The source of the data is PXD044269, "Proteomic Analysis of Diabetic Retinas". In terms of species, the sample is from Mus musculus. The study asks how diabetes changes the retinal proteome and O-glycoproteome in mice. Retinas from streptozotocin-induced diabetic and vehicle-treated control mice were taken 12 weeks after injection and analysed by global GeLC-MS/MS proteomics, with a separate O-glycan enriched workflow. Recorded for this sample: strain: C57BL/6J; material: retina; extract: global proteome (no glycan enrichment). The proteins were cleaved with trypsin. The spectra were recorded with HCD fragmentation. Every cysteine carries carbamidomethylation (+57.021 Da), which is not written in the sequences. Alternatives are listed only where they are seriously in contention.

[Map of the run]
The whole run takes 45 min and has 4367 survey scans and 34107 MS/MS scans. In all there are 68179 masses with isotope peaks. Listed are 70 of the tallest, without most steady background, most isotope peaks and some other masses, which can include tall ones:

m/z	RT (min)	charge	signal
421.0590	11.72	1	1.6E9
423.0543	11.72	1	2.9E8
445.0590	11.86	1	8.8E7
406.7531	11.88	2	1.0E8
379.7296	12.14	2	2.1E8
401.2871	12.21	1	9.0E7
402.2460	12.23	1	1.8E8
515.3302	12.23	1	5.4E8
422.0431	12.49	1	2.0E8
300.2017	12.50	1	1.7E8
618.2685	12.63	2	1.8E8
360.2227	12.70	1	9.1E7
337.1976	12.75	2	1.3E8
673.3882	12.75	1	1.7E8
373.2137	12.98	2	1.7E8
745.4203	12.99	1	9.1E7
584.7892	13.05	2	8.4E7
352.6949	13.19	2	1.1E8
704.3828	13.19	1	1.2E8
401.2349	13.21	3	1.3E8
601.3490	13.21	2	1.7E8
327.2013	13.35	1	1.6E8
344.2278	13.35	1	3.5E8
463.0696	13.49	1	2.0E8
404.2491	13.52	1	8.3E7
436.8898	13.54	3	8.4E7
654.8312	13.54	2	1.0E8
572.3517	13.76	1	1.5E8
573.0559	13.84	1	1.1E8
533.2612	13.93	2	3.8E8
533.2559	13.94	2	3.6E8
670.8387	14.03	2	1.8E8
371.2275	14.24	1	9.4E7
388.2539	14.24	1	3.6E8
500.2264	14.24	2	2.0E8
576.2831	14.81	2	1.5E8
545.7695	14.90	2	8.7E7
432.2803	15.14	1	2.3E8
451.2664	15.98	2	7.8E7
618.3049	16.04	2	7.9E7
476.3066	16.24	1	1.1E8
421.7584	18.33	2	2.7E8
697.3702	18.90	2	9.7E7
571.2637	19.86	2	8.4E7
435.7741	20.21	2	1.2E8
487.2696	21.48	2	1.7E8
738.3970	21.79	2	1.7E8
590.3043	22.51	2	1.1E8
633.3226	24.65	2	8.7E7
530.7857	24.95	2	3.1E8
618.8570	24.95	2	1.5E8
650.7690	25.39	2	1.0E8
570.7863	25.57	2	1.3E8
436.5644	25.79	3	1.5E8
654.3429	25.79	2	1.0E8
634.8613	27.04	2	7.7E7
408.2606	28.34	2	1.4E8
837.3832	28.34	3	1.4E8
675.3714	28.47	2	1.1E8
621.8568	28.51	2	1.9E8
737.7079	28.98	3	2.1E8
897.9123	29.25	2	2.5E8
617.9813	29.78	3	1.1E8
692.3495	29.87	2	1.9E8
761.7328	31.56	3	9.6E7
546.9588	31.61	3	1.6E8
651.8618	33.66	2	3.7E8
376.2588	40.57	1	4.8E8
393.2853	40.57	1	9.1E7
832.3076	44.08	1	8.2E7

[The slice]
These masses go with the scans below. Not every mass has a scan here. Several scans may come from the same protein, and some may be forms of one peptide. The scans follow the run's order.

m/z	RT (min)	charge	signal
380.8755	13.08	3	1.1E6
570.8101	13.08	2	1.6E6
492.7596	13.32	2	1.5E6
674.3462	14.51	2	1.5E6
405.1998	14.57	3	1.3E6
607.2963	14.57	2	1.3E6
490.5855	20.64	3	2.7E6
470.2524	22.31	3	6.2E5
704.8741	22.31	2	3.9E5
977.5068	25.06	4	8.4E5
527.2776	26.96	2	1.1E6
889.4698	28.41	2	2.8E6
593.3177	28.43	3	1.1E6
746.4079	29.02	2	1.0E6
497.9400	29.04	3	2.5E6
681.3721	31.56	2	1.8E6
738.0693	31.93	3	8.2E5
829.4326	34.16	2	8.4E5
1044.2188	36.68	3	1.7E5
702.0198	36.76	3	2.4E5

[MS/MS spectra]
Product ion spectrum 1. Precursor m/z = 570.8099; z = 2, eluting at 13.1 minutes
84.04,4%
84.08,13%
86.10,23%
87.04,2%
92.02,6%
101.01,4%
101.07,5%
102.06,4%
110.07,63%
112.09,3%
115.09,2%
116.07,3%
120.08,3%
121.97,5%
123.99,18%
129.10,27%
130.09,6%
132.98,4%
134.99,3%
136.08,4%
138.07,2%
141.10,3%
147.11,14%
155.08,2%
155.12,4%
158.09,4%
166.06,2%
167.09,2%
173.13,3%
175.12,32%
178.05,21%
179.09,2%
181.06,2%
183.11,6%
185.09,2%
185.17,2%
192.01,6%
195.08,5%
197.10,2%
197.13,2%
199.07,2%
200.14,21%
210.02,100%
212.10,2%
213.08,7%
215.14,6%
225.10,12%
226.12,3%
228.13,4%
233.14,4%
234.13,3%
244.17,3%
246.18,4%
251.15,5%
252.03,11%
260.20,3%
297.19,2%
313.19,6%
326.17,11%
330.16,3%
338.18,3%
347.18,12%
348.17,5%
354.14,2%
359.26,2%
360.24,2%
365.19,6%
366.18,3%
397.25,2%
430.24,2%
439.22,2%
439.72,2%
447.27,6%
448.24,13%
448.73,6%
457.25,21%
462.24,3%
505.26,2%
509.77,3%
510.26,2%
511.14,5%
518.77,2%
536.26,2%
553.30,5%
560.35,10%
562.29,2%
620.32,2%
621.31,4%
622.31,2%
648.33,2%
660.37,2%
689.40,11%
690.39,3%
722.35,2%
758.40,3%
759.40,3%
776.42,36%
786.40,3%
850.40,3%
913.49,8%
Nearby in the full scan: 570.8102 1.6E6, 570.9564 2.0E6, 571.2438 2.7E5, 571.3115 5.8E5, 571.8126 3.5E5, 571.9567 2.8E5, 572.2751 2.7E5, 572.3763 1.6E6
Annotated peaks:
175.12,y1
360.24,y3
447.27,y4
560.35,y5
689.40,y6
776.42,y7
913.49,y8
457.25,y8^2
228.13,b2
365.19,b3
158.09,y1-NH3
430.24,y4-NH3
758.40,y7-H2O
759.40,y7-NH3
448.24,y8-H2O^2
448.73,y8-NH3^2
347.18,b3-H2O
348.17,b3-NH3
200.14,a2
562.29,prec-NH3^2
338.18,internal LHS
354.14,internal HSE
84.04,imm(E-H2O)
84.08,imm(K-NH3)
86.10,imm(L/I)
102.06,imm(E)
110.07,imm(H)
112.09,imm(R-NH3)
Hits:
1) NLHSEISGKR (confidence 99%)
From: Desmoplakin (Dsp, E9Q557)

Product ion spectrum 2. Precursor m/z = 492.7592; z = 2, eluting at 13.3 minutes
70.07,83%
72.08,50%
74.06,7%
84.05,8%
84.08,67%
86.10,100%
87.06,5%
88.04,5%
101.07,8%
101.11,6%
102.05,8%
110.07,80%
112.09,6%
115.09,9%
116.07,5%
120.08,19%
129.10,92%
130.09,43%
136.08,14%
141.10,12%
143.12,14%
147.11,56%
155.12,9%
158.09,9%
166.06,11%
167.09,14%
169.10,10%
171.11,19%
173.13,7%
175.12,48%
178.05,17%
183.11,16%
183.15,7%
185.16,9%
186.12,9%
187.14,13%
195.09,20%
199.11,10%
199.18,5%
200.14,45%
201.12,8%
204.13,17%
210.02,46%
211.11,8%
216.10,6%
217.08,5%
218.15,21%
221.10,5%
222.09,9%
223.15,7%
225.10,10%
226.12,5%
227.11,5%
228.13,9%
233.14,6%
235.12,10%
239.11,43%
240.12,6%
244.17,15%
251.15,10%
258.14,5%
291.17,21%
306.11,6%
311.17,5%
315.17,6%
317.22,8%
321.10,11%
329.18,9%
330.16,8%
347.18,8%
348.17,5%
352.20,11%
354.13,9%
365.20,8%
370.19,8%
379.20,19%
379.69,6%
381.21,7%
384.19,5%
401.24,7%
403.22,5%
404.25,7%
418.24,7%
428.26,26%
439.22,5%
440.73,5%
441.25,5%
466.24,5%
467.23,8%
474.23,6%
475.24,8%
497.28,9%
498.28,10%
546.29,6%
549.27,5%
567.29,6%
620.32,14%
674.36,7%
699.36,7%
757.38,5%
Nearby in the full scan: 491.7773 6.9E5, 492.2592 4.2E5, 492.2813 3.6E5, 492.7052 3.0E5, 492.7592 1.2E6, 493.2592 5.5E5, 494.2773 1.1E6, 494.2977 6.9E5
Relative to scan 1, the neutral mass is about 156.10 Da lighter. Shared peaks include scan 1's b2 and b3. Shifted by that mass: that scan's y3 to 204.13 (y2 here), y4 to 291.17 (y3 here), y5 to 404.25 (y4 here), y7 to 620.32 (y6 here), y8 to 757.38 (y7 here).
Annotated peaks:
147.11,y1
204.13,y2
291.17,y3
404.25,y4
620.32,y6
757.38,y7
379.20,y7^2
228.13,b2
365.20,b3
129.10,y1-H2O
130.09,y1-NH3
186.12,y2-H2O
258.14,y5-H2O^2
370.19,y7-H2O^2
211.11,b2-NH3
347.18,b3-H2O
348.17,b3-NH3
87.06,a1
200.14,a2
330.16,internal SEI
84.05,imm(E-H2O)
84.08,imm(K-NH3)
86.10,imm(L/I)
101.11,imm(K)
102.05,imm(E)
110.07,imm(H)
Hits:
1) NLHSEISGK (confidence 99%)
From: Desmoplakin (Dsp, E9Q557)
Probably mixed in: THINTVVAK [z=2] - y2 218.15, b2 239.11, y3 317.22, b3 352.20, b4 466.24, b5 567.29

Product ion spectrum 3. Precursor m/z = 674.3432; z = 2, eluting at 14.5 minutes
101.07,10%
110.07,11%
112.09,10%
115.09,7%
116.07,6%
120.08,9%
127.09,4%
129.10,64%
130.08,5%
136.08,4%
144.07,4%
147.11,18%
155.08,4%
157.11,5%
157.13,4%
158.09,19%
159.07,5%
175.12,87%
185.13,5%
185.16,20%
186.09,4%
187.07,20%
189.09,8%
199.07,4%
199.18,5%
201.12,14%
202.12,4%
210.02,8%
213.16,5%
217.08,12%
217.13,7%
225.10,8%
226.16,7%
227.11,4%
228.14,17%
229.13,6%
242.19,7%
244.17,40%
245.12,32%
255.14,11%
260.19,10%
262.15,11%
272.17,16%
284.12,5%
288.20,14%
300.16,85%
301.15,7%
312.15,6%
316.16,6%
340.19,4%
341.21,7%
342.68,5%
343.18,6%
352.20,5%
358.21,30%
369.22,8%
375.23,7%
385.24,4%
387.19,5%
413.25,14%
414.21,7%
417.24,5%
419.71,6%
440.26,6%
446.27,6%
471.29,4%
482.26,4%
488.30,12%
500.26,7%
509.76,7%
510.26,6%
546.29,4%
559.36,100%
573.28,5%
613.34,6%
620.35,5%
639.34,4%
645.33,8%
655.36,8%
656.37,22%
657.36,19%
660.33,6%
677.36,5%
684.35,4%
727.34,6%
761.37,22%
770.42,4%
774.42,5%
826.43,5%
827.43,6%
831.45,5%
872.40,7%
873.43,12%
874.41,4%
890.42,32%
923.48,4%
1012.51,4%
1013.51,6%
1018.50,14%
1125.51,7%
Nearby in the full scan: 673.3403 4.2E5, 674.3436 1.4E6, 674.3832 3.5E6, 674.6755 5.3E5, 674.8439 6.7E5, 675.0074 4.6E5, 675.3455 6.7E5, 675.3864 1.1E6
Annotated peaks:
175.12,y1
288.20,y2
417.24,y3
546.29,y4
660.33,y5
761.37,y6
890.42,y7
1018.50,y8
509.76,y8^2
217.08,b2
157.11,y1-H2O
158.09,y1-NH3
872.40,y7-H2O
199.07,b2-H2O
312.15,b3-H2O
189.09,a2
112.09,imm(R-NH3)
Hits:
1) DTLKETNEELR (confidence 99%)
From: Protein Hook homolog 1 (Hook1, Q8BIL5)

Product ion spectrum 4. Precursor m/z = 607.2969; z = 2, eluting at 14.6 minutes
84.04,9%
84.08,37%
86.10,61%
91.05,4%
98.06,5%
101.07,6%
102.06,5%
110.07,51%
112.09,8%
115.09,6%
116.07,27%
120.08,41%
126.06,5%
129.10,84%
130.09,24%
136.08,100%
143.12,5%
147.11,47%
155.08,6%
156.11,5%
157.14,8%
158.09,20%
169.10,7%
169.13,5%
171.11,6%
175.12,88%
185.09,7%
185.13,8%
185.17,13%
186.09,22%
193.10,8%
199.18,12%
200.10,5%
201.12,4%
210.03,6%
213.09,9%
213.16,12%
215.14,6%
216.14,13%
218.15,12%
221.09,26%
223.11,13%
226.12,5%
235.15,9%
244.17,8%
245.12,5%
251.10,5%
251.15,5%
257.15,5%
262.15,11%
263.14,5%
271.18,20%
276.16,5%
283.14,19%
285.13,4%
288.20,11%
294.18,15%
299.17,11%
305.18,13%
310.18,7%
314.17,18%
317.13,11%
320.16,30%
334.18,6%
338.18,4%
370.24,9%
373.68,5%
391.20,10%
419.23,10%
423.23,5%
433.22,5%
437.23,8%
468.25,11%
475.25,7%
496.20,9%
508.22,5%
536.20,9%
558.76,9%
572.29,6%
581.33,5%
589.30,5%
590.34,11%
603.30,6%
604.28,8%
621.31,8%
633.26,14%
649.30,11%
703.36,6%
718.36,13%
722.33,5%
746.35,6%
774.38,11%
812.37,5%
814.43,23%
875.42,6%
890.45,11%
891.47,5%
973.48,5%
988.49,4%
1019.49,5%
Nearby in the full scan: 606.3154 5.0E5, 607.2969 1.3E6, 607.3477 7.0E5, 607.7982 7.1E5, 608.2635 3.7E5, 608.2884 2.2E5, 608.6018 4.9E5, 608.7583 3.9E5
Annotated peaks:
147.11,y1
218.15,y2
305.18,y3
468.25,y4
581.33,y5
1019.49,y9
558.76,y10^2
496.20,b5
633.26,b6
317.13,b6^2
746.35,b7
373.68,b7^2
129.10,y1-H2O
130.09,y1-NH3
201.12,y2-NH3
718.36,a7
649.30,internal PDADHL
84.08,imm(K-NH3)
86.10,imm(L/I)
110.07,imm(H)
136.08,imm(Y)
Hits:
1) PPDADHLYSAK (confidence 99%)
From: Cell division cycle and apoptosis regulator protein 1 (Ccar1, Q8CH18)

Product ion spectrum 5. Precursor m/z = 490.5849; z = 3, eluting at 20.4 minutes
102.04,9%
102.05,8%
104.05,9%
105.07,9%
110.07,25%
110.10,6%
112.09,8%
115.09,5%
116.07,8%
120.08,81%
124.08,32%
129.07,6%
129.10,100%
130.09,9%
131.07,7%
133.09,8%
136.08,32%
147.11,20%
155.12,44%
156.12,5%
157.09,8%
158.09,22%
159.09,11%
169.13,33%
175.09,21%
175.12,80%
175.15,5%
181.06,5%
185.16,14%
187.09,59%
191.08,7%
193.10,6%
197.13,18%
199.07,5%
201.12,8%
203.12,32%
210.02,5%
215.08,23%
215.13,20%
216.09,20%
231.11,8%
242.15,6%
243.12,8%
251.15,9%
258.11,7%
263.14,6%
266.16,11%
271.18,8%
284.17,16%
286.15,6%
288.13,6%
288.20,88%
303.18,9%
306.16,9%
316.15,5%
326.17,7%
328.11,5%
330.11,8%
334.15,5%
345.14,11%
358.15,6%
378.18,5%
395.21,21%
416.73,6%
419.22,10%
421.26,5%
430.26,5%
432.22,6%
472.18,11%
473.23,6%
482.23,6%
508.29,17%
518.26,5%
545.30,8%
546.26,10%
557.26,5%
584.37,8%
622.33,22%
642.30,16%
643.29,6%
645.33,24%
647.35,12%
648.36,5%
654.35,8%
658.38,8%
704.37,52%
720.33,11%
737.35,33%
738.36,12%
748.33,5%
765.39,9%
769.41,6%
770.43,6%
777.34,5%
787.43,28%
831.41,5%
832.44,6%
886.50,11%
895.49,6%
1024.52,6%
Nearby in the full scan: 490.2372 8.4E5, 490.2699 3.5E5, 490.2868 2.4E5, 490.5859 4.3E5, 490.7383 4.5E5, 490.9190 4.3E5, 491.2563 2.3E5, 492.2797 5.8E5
Annotated peaks:
147.11,y1
201.12,b2
395.21,b4
508.29,b5
765.39,b7
129.10,y1-H2O
130.09,y1-NH3
187.09,y3-NH3^2
102.05,imm(E)
110.07,imm(H)
120.08,imm(F)
Hits:
1) LSHGLQ(deam)QAPFENK (confidence 15%)
2) LSHGLQQ(deam)APFENK (confidence 15%)
The doubt is over which residue is modified.
From: Fibrous sheath-interacting protein 2 (Fsip2, A2ARZ3), if the peptide is right

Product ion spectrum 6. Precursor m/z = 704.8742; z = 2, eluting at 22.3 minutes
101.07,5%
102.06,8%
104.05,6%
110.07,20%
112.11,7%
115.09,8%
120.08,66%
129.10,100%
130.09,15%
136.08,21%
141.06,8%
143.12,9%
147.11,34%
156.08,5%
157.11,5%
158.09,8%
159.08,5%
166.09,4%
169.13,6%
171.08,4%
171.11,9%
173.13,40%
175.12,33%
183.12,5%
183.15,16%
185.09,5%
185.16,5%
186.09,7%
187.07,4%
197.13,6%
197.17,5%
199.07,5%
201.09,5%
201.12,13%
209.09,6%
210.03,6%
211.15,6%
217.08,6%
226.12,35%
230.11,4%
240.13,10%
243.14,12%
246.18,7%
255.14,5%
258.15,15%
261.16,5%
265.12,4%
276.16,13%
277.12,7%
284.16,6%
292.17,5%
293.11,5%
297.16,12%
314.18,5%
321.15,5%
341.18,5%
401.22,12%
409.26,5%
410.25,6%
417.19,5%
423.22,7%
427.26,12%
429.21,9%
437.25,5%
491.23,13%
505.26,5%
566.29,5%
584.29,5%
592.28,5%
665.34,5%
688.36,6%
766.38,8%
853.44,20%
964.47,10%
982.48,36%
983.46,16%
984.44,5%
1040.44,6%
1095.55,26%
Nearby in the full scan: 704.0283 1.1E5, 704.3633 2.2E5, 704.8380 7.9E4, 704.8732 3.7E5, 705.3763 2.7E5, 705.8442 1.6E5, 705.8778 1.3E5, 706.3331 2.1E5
Annotated peaks:
175.12,y1
437.25,y3
566.29,y4
853.44,y7
982.48,y8
1095.55,y9
186.09,b2
314.18,b3
427.26,b4
157.11,y1-H2O
321.15,y2-NH3
964.47,y8-H2O
297.16,b3-NH3
409.26,b4-H2O
410.25,b4-NH3
158.09,a2
136.08,imm(Y)
Hits:
1) ANKLESTVEVYR (confidence 99%)
From: Protein Hook homolog 1 (Hook1, Q8BIL5)

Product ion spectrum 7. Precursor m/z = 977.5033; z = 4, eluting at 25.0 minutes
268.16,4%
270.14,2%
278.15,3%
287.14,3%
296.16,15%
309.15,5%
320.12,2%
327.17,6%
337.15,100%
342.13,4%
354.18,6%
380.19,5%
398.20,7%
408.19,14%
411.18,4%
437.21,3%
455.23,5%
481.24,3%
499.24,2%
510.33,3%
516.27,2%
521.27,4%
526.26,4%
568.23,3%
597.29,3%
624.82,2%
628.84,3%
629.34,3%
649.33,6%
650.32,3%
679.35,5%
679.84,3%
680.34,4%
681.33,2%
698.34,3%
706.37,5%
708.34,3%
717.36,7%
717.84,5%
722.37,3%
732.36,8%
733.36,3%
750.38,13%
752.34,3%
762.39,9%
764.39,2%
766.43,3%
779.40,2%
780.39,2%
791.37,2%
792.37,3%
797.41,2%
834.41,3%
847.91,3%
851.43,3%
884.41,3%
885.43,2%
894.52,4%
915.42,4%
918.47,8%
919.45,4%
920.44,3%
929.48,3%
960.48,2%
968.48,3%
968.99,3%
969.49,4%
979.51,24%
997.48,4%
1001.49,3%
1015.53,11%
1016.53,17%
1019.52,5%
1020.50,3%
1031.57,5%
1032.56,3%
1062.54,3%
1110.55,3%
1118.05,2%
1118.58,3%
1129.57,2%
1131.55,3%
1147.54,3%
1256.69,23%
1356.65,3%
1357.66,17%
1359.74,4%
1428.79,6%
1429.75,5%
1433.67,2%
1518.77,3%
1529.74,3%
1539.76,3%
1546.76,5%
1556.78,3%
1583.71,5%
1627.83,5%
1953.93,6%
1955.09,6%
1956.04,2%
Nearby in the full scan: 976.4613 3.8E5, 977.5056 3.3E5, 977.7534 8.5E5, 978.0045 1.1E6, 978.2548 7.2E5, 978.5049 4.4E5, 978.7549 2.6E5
Annotated peaks:
510.33,y4
894.52,y7
1031.57,y8
1256.69,y10
628.84,y10^2
1428.79,y12
337.15,b3
408.19,b4
1953.93,b19
706.37,y12-NH3^2
968.99,y17-NH3^2
320.12,b3-NH3
309.15,a3
380.19,a4
268.16,internal GLP
270.14,internal TPA
278.15,internal PPT-H2O
287.14,internal TQG
296.16,internal PPT
327.17,internal TPQ
354.18,internal PQQ
398.20,internal QTPA
455.23,internal TPQQ
521.27,internal PPTPQ
526.26,internal PTQAQ
649.33,internal PPTPQQ
629.34,y10^2+i
969.49,y17-NH3^2+i
Hits:
1) (pyro)-QPQAPPTPQQTPATQTQGLPTQAQATPQHQQQHLLK (confidence 60%)
From: AP2-associated protein kinase 1 (Aak1, Q3UHJ0), if the peptide is right

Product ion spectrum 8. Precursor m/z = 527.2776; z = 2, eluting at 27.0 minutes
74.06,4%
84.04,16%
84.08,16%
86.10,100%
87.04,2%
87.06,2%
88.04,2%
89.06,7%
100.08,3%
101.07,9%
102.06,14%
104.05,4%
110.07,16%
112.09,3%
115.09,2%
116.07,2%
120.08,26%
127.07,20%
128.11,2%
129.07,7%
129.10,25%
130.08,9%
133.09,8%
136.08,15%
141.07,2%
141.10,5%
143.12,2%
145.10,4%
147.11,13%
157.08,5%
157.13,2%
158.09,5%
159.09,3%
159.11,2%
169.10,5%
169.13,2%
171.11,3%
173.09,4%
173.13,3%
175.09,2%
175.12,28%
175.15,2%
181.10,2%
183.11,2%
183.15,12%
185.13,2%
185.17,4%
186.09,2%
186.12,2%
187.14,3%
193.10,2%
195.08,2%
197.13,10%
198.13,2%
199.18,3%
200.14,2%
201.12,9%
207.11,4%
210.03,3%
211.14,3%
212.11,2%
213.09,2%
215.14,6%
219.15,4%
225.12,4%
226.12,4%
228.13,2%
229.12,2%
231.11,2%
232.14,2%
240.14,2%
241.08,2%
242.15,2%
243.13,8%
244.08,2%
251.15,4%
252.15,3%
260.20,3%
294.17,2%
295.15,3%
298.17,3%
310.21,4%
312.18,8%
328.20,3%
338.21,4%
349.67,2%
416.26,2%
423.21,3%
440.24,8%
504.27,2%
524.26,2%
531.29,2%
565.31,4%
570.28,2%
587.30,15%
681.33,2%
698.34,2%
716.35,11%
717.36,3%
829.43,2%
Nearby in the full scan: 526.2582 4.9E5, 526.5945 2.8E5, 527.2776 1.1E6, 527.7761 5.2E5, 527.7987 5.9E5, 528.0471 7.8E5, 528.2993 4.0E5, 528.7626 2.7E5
Annotated peaks:
175.12,y1
312.18,y2
440.24,y3
587.30,y4
716.35,y5
829.43,y6
225.12,b2
338.21,b3
158.09,y1-NH3
294.17,y2-H2O
295.15,y2-NH3
423.21,y3-NH3
570.28,y4-NH3
698.34,y5-H2O
349.67,y5-H2O^2
207.11,b2-H2O
84.04,a1
197.13,a2
310.21,a3
243.13,internal IE
86.10,imm(L/I)
101.07,imm(Q)
102.06,imm(E)
110.07,imm(H)
112.09,imm(R-NH3)
120.08,imm(F)
Hits:
1) (pyro)-QLIEFQHR (confidence 99%)
From: Protein Hook homolog 1 (Hook1, Q8BIL5)

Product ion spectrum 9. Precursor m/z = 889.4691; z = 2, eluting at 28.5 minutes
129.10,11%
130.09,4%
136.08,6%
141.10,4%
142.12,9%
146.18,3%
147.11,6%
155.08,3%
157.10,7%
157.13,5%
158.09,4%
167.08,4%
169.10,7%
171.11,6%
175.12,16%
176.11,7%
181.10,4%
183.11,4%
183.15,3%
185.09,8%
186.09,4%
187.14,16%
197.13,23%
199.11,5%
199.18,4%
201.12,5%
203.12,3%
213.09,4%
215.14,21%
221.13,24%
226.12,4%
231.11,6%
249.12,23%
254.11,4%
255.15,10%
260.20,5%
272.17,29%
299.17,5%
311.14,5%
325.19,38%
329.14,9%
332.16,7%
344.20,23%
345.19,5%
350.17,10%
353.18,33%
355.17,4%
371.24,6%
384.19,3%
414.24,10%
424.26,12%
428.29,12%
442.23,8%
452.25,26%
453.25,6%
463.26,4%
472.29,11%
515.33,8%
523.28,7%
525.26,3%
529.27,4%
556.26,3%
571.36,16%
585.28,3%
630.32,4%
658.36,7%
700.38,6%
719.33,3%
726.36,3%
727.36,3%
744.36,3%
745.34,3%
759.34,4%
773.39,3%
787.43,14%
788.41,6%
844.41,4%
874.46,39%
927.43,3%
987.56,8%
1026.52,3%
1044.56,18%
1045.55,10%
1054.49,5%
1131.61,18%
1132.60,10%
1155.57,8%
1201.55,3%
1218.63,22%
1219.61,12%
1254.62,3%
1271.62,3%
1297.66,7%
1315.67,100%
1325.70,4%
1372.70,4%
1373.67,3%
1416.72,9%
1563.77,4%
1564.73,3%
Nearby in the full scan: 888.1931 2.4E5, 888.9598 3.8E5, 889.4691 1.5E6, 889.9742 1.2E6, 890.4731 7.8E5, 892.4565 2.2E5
Annotated peaks:
175.12,y1
272.17,y2
371.24,y3
472.29,y4
571.36,y5
787.43,y7
874.46,y8
987.56,y9
1044.56,y10
1131.61,y11
1218.63,y12
1315.67,y13
658.36,y13^2
1416.72,y14
1563.77,y15
215.14,b2
463.26,b4
158.09,y1-NH3
255.15,y2-NH3
1297.66,y13-H2O
197.13,b2-H2O
344.20,b3-H2O
773.39,b8-H2O
187.14,a2
157.10,internal PS-CO
167.08,internal PS-H2O
171.11,internal GI
181.10,internal TP-H2O
183.11,internal IS-H2O
185.09,internal PS
199.11,internal TP
201.12,internal IS
221.13,internal TF-CO
249.12,internal TF
329.14,internal PSSG
332.16,internal TFT-H2O
350.17,internal TFT
442.23,internal PSSGI
Hits:
1) ITFTPSSGISSEVTVPR (confidence 99%)
From: Tenascin-R (Tnr, Q8BYI9)

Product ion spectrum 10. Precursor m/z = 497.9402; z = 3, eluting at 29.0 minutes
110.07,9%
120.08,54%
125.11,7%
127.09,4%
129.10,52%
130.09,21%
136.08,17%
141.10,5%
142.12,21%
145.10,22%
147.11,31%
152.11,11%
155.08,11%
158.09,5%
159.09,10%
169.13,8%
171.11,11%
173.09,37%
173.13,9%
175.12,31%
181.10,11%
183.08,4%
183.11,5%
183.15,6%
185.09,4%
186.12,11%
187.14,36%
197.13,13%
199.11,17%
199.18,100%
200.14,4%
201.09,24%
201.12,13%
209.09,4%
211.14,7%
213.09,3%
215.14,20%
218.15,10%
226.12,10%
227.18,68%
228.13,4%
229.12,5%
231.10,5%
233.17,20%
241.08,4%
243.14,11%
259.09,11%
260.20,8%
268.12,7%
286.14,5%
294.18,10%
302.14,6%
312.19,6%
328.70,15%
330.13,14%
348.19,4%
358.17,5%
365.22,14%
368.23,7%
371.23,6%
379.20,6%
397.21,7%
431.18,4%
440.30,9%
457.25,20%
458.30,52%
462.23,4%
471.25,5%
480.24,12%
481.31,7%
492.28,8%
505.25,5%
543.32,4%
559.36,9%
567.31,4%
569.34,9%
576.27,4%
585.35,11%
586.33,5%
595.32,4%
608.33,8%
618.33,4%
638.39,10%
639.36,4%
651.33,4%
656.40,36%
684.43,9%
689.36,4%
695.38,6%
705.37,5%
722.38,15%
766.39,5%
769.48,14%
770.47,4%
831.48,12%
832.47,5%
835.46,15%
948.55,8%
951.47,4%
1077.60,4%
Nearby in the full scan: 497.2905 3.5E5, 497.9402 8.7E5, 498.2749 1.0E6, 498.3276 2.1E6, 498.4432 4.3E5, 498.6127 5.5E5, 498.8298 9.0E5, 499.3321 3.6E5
Annotated peaks:
147.11,y1
218.15,y2
365.22,y3
183.11,y3^2
480.24,y4
608.33,y5
722.38,y6
835.46,y7
948.55,y8
1077.60,y9
215.14,b2
129.10,y1-H2O
130.09,y1-NH3
201.12,y2-NH3
348.19,y3-NH3
462.23,y4-H2O
705.37,y6-NH3
595.32,y10-NH3^2
197.13,b2-H2O
397.21,b4-H2O
187.14,a2
358.17,internal NKD
431.18,internal TAEE
471.25,internal LNKD
120.08,imm(F)
Hits:
1) LTAEELLNKDFAK (confidence 99%)
From: AP2-associated protein kinase 1 (Aak1, Q3UHJ0)

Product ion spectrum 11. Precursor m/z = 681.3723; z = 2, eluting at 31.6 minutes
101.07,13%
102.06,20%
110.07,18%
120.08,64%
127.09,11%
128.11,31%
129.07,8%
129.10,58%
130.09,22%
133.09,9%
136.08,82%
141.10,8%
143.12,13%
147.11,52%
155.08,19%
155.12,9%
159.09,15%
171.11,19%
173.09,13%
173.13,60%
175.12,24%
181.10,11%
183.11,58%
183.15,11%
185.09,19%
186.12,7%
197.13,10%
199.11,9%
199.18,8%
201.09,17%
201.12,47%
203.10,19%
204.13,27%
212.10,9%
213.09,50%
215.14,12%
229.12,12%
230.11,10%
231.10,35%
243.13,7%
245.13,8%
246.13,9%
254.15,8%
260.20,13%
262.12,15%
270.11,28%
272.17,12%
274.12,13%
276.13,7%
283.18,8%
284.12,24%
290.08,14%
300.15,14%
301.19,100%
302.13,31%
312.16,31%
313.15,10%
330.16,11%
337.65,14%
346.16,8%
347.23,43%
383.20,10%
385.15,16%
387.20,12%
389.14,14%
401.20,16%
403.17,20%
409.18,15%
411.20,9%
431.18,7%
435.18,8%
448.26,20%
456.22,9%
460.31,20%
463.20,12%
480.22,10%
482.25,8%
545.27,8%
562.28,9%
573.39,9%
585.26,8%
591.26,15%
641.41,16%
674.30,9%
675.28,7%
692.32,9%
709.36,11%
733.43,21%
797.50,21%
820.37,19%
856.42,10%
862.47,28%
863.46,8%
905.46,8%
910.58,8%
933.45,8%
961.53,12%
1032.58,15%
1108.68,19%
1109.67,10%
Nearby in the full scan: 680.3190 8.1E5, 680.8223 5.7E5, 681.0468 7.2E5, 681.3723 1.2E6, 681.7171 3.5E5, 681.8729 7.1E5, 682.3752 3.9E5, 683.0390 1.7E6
Annotated peaks:
147.11,y1
260.20,y2
347.23,y3
460.31,y4
573.39,y5
733.43,y6
862.47,y7
961.53,y8
1032.58,y9
201.12,b2
330.16,b3
401.20,b4
129.10,y1-H2O
130.09,y1-NH3
183.11,b2-H2O
312.16,b3-H2O
383.20,b4-H2O
482.25,b5-H2O
173.13,a2
300.15,internal EAV
385.15,internal ECL-H2O
403.17,internal ECL
102.06,imm(E)
Hits:
1) VTEAVECLLSLK (confidence 99%)
From: Bifunctional glutamate/proline--tRNA ligase (Eprs1, Q8CGC7)

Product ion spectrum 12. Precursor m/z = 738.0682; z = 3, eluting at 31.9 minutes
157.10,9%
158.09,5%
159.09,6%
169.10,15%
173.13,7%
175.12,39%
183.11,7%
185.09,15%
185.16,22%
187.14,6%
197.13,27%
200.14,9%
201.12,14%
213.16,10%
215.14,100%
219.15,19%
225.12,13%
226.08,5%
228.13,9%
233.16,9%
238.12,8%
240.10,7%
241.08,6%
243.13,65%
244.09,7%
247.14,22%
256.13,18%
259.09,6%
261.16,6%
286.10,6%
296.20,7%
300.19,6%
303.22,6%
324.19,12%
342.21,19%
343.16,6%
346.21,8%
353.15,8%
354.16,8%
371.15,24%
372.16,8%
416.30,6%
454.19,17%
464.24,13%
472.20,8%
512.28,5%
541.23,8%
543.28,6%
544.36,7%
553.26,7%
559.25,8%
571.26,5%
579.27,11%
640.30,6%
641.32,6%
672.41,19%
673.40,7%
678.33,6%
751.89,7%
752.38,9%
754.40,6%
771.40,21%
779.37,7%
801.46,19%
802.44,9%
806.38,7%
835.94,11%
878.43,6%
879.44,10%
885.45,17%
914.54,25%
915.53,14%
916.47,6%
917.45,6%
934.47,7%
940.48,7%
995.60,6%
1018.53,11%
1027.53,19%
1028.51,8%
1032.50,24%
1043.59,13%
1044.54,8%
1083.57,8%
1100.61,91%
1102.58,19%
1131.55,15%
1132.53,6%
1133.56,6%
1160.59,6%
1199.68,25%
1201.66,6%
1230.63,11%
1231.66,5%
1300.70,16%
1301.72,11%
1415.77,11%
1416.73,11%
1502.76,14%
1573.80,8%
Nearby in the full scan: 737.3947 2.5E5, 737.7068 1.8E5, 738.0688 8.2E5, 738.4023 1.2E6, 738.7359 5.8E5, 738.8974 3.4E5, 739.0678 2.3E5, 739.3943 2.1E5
Annotated peaks:
175.12,y1
303.22,y2
416.30,y3
544.36,y4
672.41,y5
801.46,y6
914.54,y7
1043.59,y8
1100.61,y9
1199.68,y10
1300.70,y11
1415.77,y12
1502.76,y13
751.89,y13^2
1573.80,y14
835.94,y15^2
243.13,b2
342.21,b3
158.09,y1-NH3
200.14,y3-NH3^2
1083.57,y9-NH3
225.12,b2-H2O
324.19,b3-H2O
215.14,a2
157.10,internal VG
169.10,internal PA
173.13,internal IS-CO
183.11,internal IS-H2O
185.09,internal SP
185.16,internal IV-CO
201.12,internal IS
213.16,internal IV
238.12,internal SPA-H2O
256.13,internal SPA
300.19,internal VIS
472.20,internal PASDT
752.38,y13^2+i
Hits:
1) EIVISPASDTVGELEQQLKR (confidence 99%)
From: Protein Hook homolog 1 (Hook1, Q8BIL5)

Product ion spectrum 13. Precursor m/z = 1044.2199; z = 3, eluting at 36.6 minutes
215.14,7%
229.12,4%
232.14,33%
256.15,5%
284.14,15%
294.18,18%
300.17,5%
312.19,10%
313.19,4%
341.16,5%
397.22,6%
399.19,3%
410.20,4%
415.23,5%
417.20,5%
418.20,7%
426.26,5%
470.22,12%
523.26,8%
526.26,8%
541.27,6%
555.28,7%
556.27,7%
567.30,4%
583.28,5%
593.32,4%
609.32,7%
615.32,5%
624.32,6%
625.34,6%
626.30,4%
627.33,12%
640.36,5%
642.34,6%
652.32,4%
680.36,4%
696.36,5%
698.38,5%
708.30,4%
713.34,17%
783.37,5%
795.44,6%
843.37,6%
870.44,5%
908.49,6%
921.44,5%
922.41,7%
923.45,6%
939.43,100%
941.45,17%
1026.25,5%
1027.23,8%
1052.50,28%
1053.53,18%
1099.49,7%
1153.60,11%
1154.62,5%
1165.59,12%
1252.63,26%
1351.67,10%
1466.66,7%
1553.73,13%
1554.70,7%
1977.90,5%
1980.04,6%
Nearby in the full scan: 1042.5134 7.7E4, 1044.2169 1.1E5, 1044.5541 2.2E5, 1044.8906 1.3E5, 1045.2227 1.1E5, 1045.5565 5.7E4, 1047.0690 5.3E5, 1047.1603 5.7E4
Annotated peaks:
232.14,y2
418.20,y4
626.30,y6
713.34,y7
939.43,y9
470.22,y9^2
1052.50,y10
1165.59,y11
1252.63,y12
1351.67,y13
1553.73,y15
922.41,y9-NH3
215.14,internal IT
256.15,internal PW-CO
284.14,internal PW
294.18,internal PIT-H2O
312.19,internal PIT
341.16,internal GPW
397.22,internal PWL
417.20,internal TLSD
526.26,internal PWLE
Hits:
1) LVTSGPWLEVAPITLSDVSIIPESAHADGR (confidence 90%)
From: Tectonin beta-propeller repeat-containing protein 1 (Tecpr1, Q80VP0)

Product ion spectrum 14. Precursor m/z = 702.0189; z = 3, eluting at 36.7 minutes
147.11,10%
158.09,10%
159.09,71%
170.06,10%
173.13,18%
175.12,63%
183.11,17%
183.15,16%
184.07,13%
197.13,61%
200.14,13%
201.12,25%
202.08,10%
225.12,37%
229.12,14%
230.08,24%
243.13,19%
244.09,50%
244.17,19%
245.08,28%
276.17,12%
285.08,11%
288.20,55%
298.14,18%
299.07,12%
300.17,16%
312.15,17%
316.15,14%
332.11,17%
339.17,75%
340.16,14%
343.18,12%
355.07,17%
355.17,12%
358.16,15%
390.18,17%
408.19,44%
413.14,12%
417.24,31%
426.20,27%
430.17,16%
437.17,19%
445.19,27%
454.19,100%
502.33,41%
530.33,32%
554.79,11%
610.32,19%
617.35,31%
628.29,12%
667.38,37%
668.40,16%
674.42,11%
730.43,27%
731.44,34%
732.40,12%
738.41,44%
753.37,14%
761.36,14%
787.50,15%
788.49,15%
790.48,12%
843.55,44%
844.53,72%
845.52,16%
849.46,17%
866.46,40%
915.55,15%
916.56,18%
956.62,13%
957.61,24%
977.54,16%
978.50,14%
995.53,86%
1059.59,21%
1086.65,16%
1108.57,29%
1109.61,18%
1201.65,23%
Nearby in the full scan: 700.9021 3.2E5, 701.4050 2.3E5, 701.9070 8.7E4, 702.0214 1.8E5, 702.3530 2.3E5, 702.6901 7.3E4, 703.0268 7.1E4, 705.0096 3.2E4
Annotated peaks:
175.12,y1
288.20,y2
417.24,y3
530.33,y4
667.38,y5
738.41,y6
866.46,y7
995.53,y8
225.12,b2
339.17,b3
454.19,b4
753.37,b6
849.46,y7-NH3
978.50,y8-NH3
610.32,y10-NH3^2
437.17,b4-NH3
197.13,a2
426.20,a4
430.17,internal WDQ
159.09,imm(W)
Hits:
1) (pyro)-QLNDLWDQIEQAHLELR (confidence 99%)
From: Cell division cycle 5-like protein (Cdc5l, Q6A068)
Probably mixed in: LSDEILIDILTR [z=2] - b2 201.12, y2 276.17, b3 316.15, b4 445.19, y4 502.33, y5 617.35

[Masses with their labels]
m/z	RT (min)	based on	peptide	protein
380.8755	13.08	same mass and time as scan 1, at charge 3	NLHSEISGKR	Dsp
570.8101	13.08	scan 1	NLHSEISGKR	Dsp
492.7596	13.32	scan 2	NLHSEISGK	Dsp
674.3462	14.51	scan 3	DTLKETNEELR	Hook1
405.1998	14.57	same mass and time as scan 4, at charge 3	PPDADHLYSAK	Ccar1
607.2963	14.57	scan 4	PPDADHLYSAK	Ccar1
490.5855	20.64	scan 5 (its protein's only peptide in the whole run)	LSHGLQ(deam)QAPFENK (only a guess)	Fsip2, if the peptide is right (rests on one peptide)
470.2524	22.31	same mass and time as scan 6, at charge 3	ANKLESTVEVYR	Hook1
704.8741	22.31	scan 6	ANKLESTVEVYR	Hook1
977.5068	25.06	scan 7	(pyro)-QPQAPPTPQQTPATQTQGLPTQAQATPQHQQQHLLK (uncertain)	Aak1, if the peptide is right
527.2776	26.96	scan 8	(pyro)-QLIEFQHR	Hook1
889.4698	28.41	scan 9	ITFTPSSGISSEVTVPR	Tnr
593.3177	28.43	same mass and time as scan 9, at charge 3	ITFTPSSGISSEVTVPR	Tnr
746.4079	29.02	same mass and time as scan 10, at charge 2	LTAEELLNKDFAK	Aak1
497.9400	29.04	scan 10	LTAEELLNKDFAK	Aak1
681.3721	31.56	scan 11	VTEAVECLLSLK	Eprs1
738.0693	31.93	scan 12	EIVISPASDTVGELEQQLKR	Hook1
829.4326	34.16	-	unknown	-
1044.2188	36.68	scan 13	LVTSGPWLEVAPITLSDVSIIPESAHADGR	Tecpr1
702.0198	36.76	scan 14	(pyro)-QLNDLWDQIEQAHLELR	Cdc5l

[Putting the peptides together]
- Scans 1 and 2: 2 peptides of Desmoplakin (Dsp, E9Q557). These scans cover residues 944-953 of its 2883 residues.
- Scans 3, 6, 8 and 12: 4 peptides of Protein Hook homolog 1 (Hook1, Q8BIL5). These scans cover residues 163-182, 281-288, 316-327 and 421-431 of its 728 residues.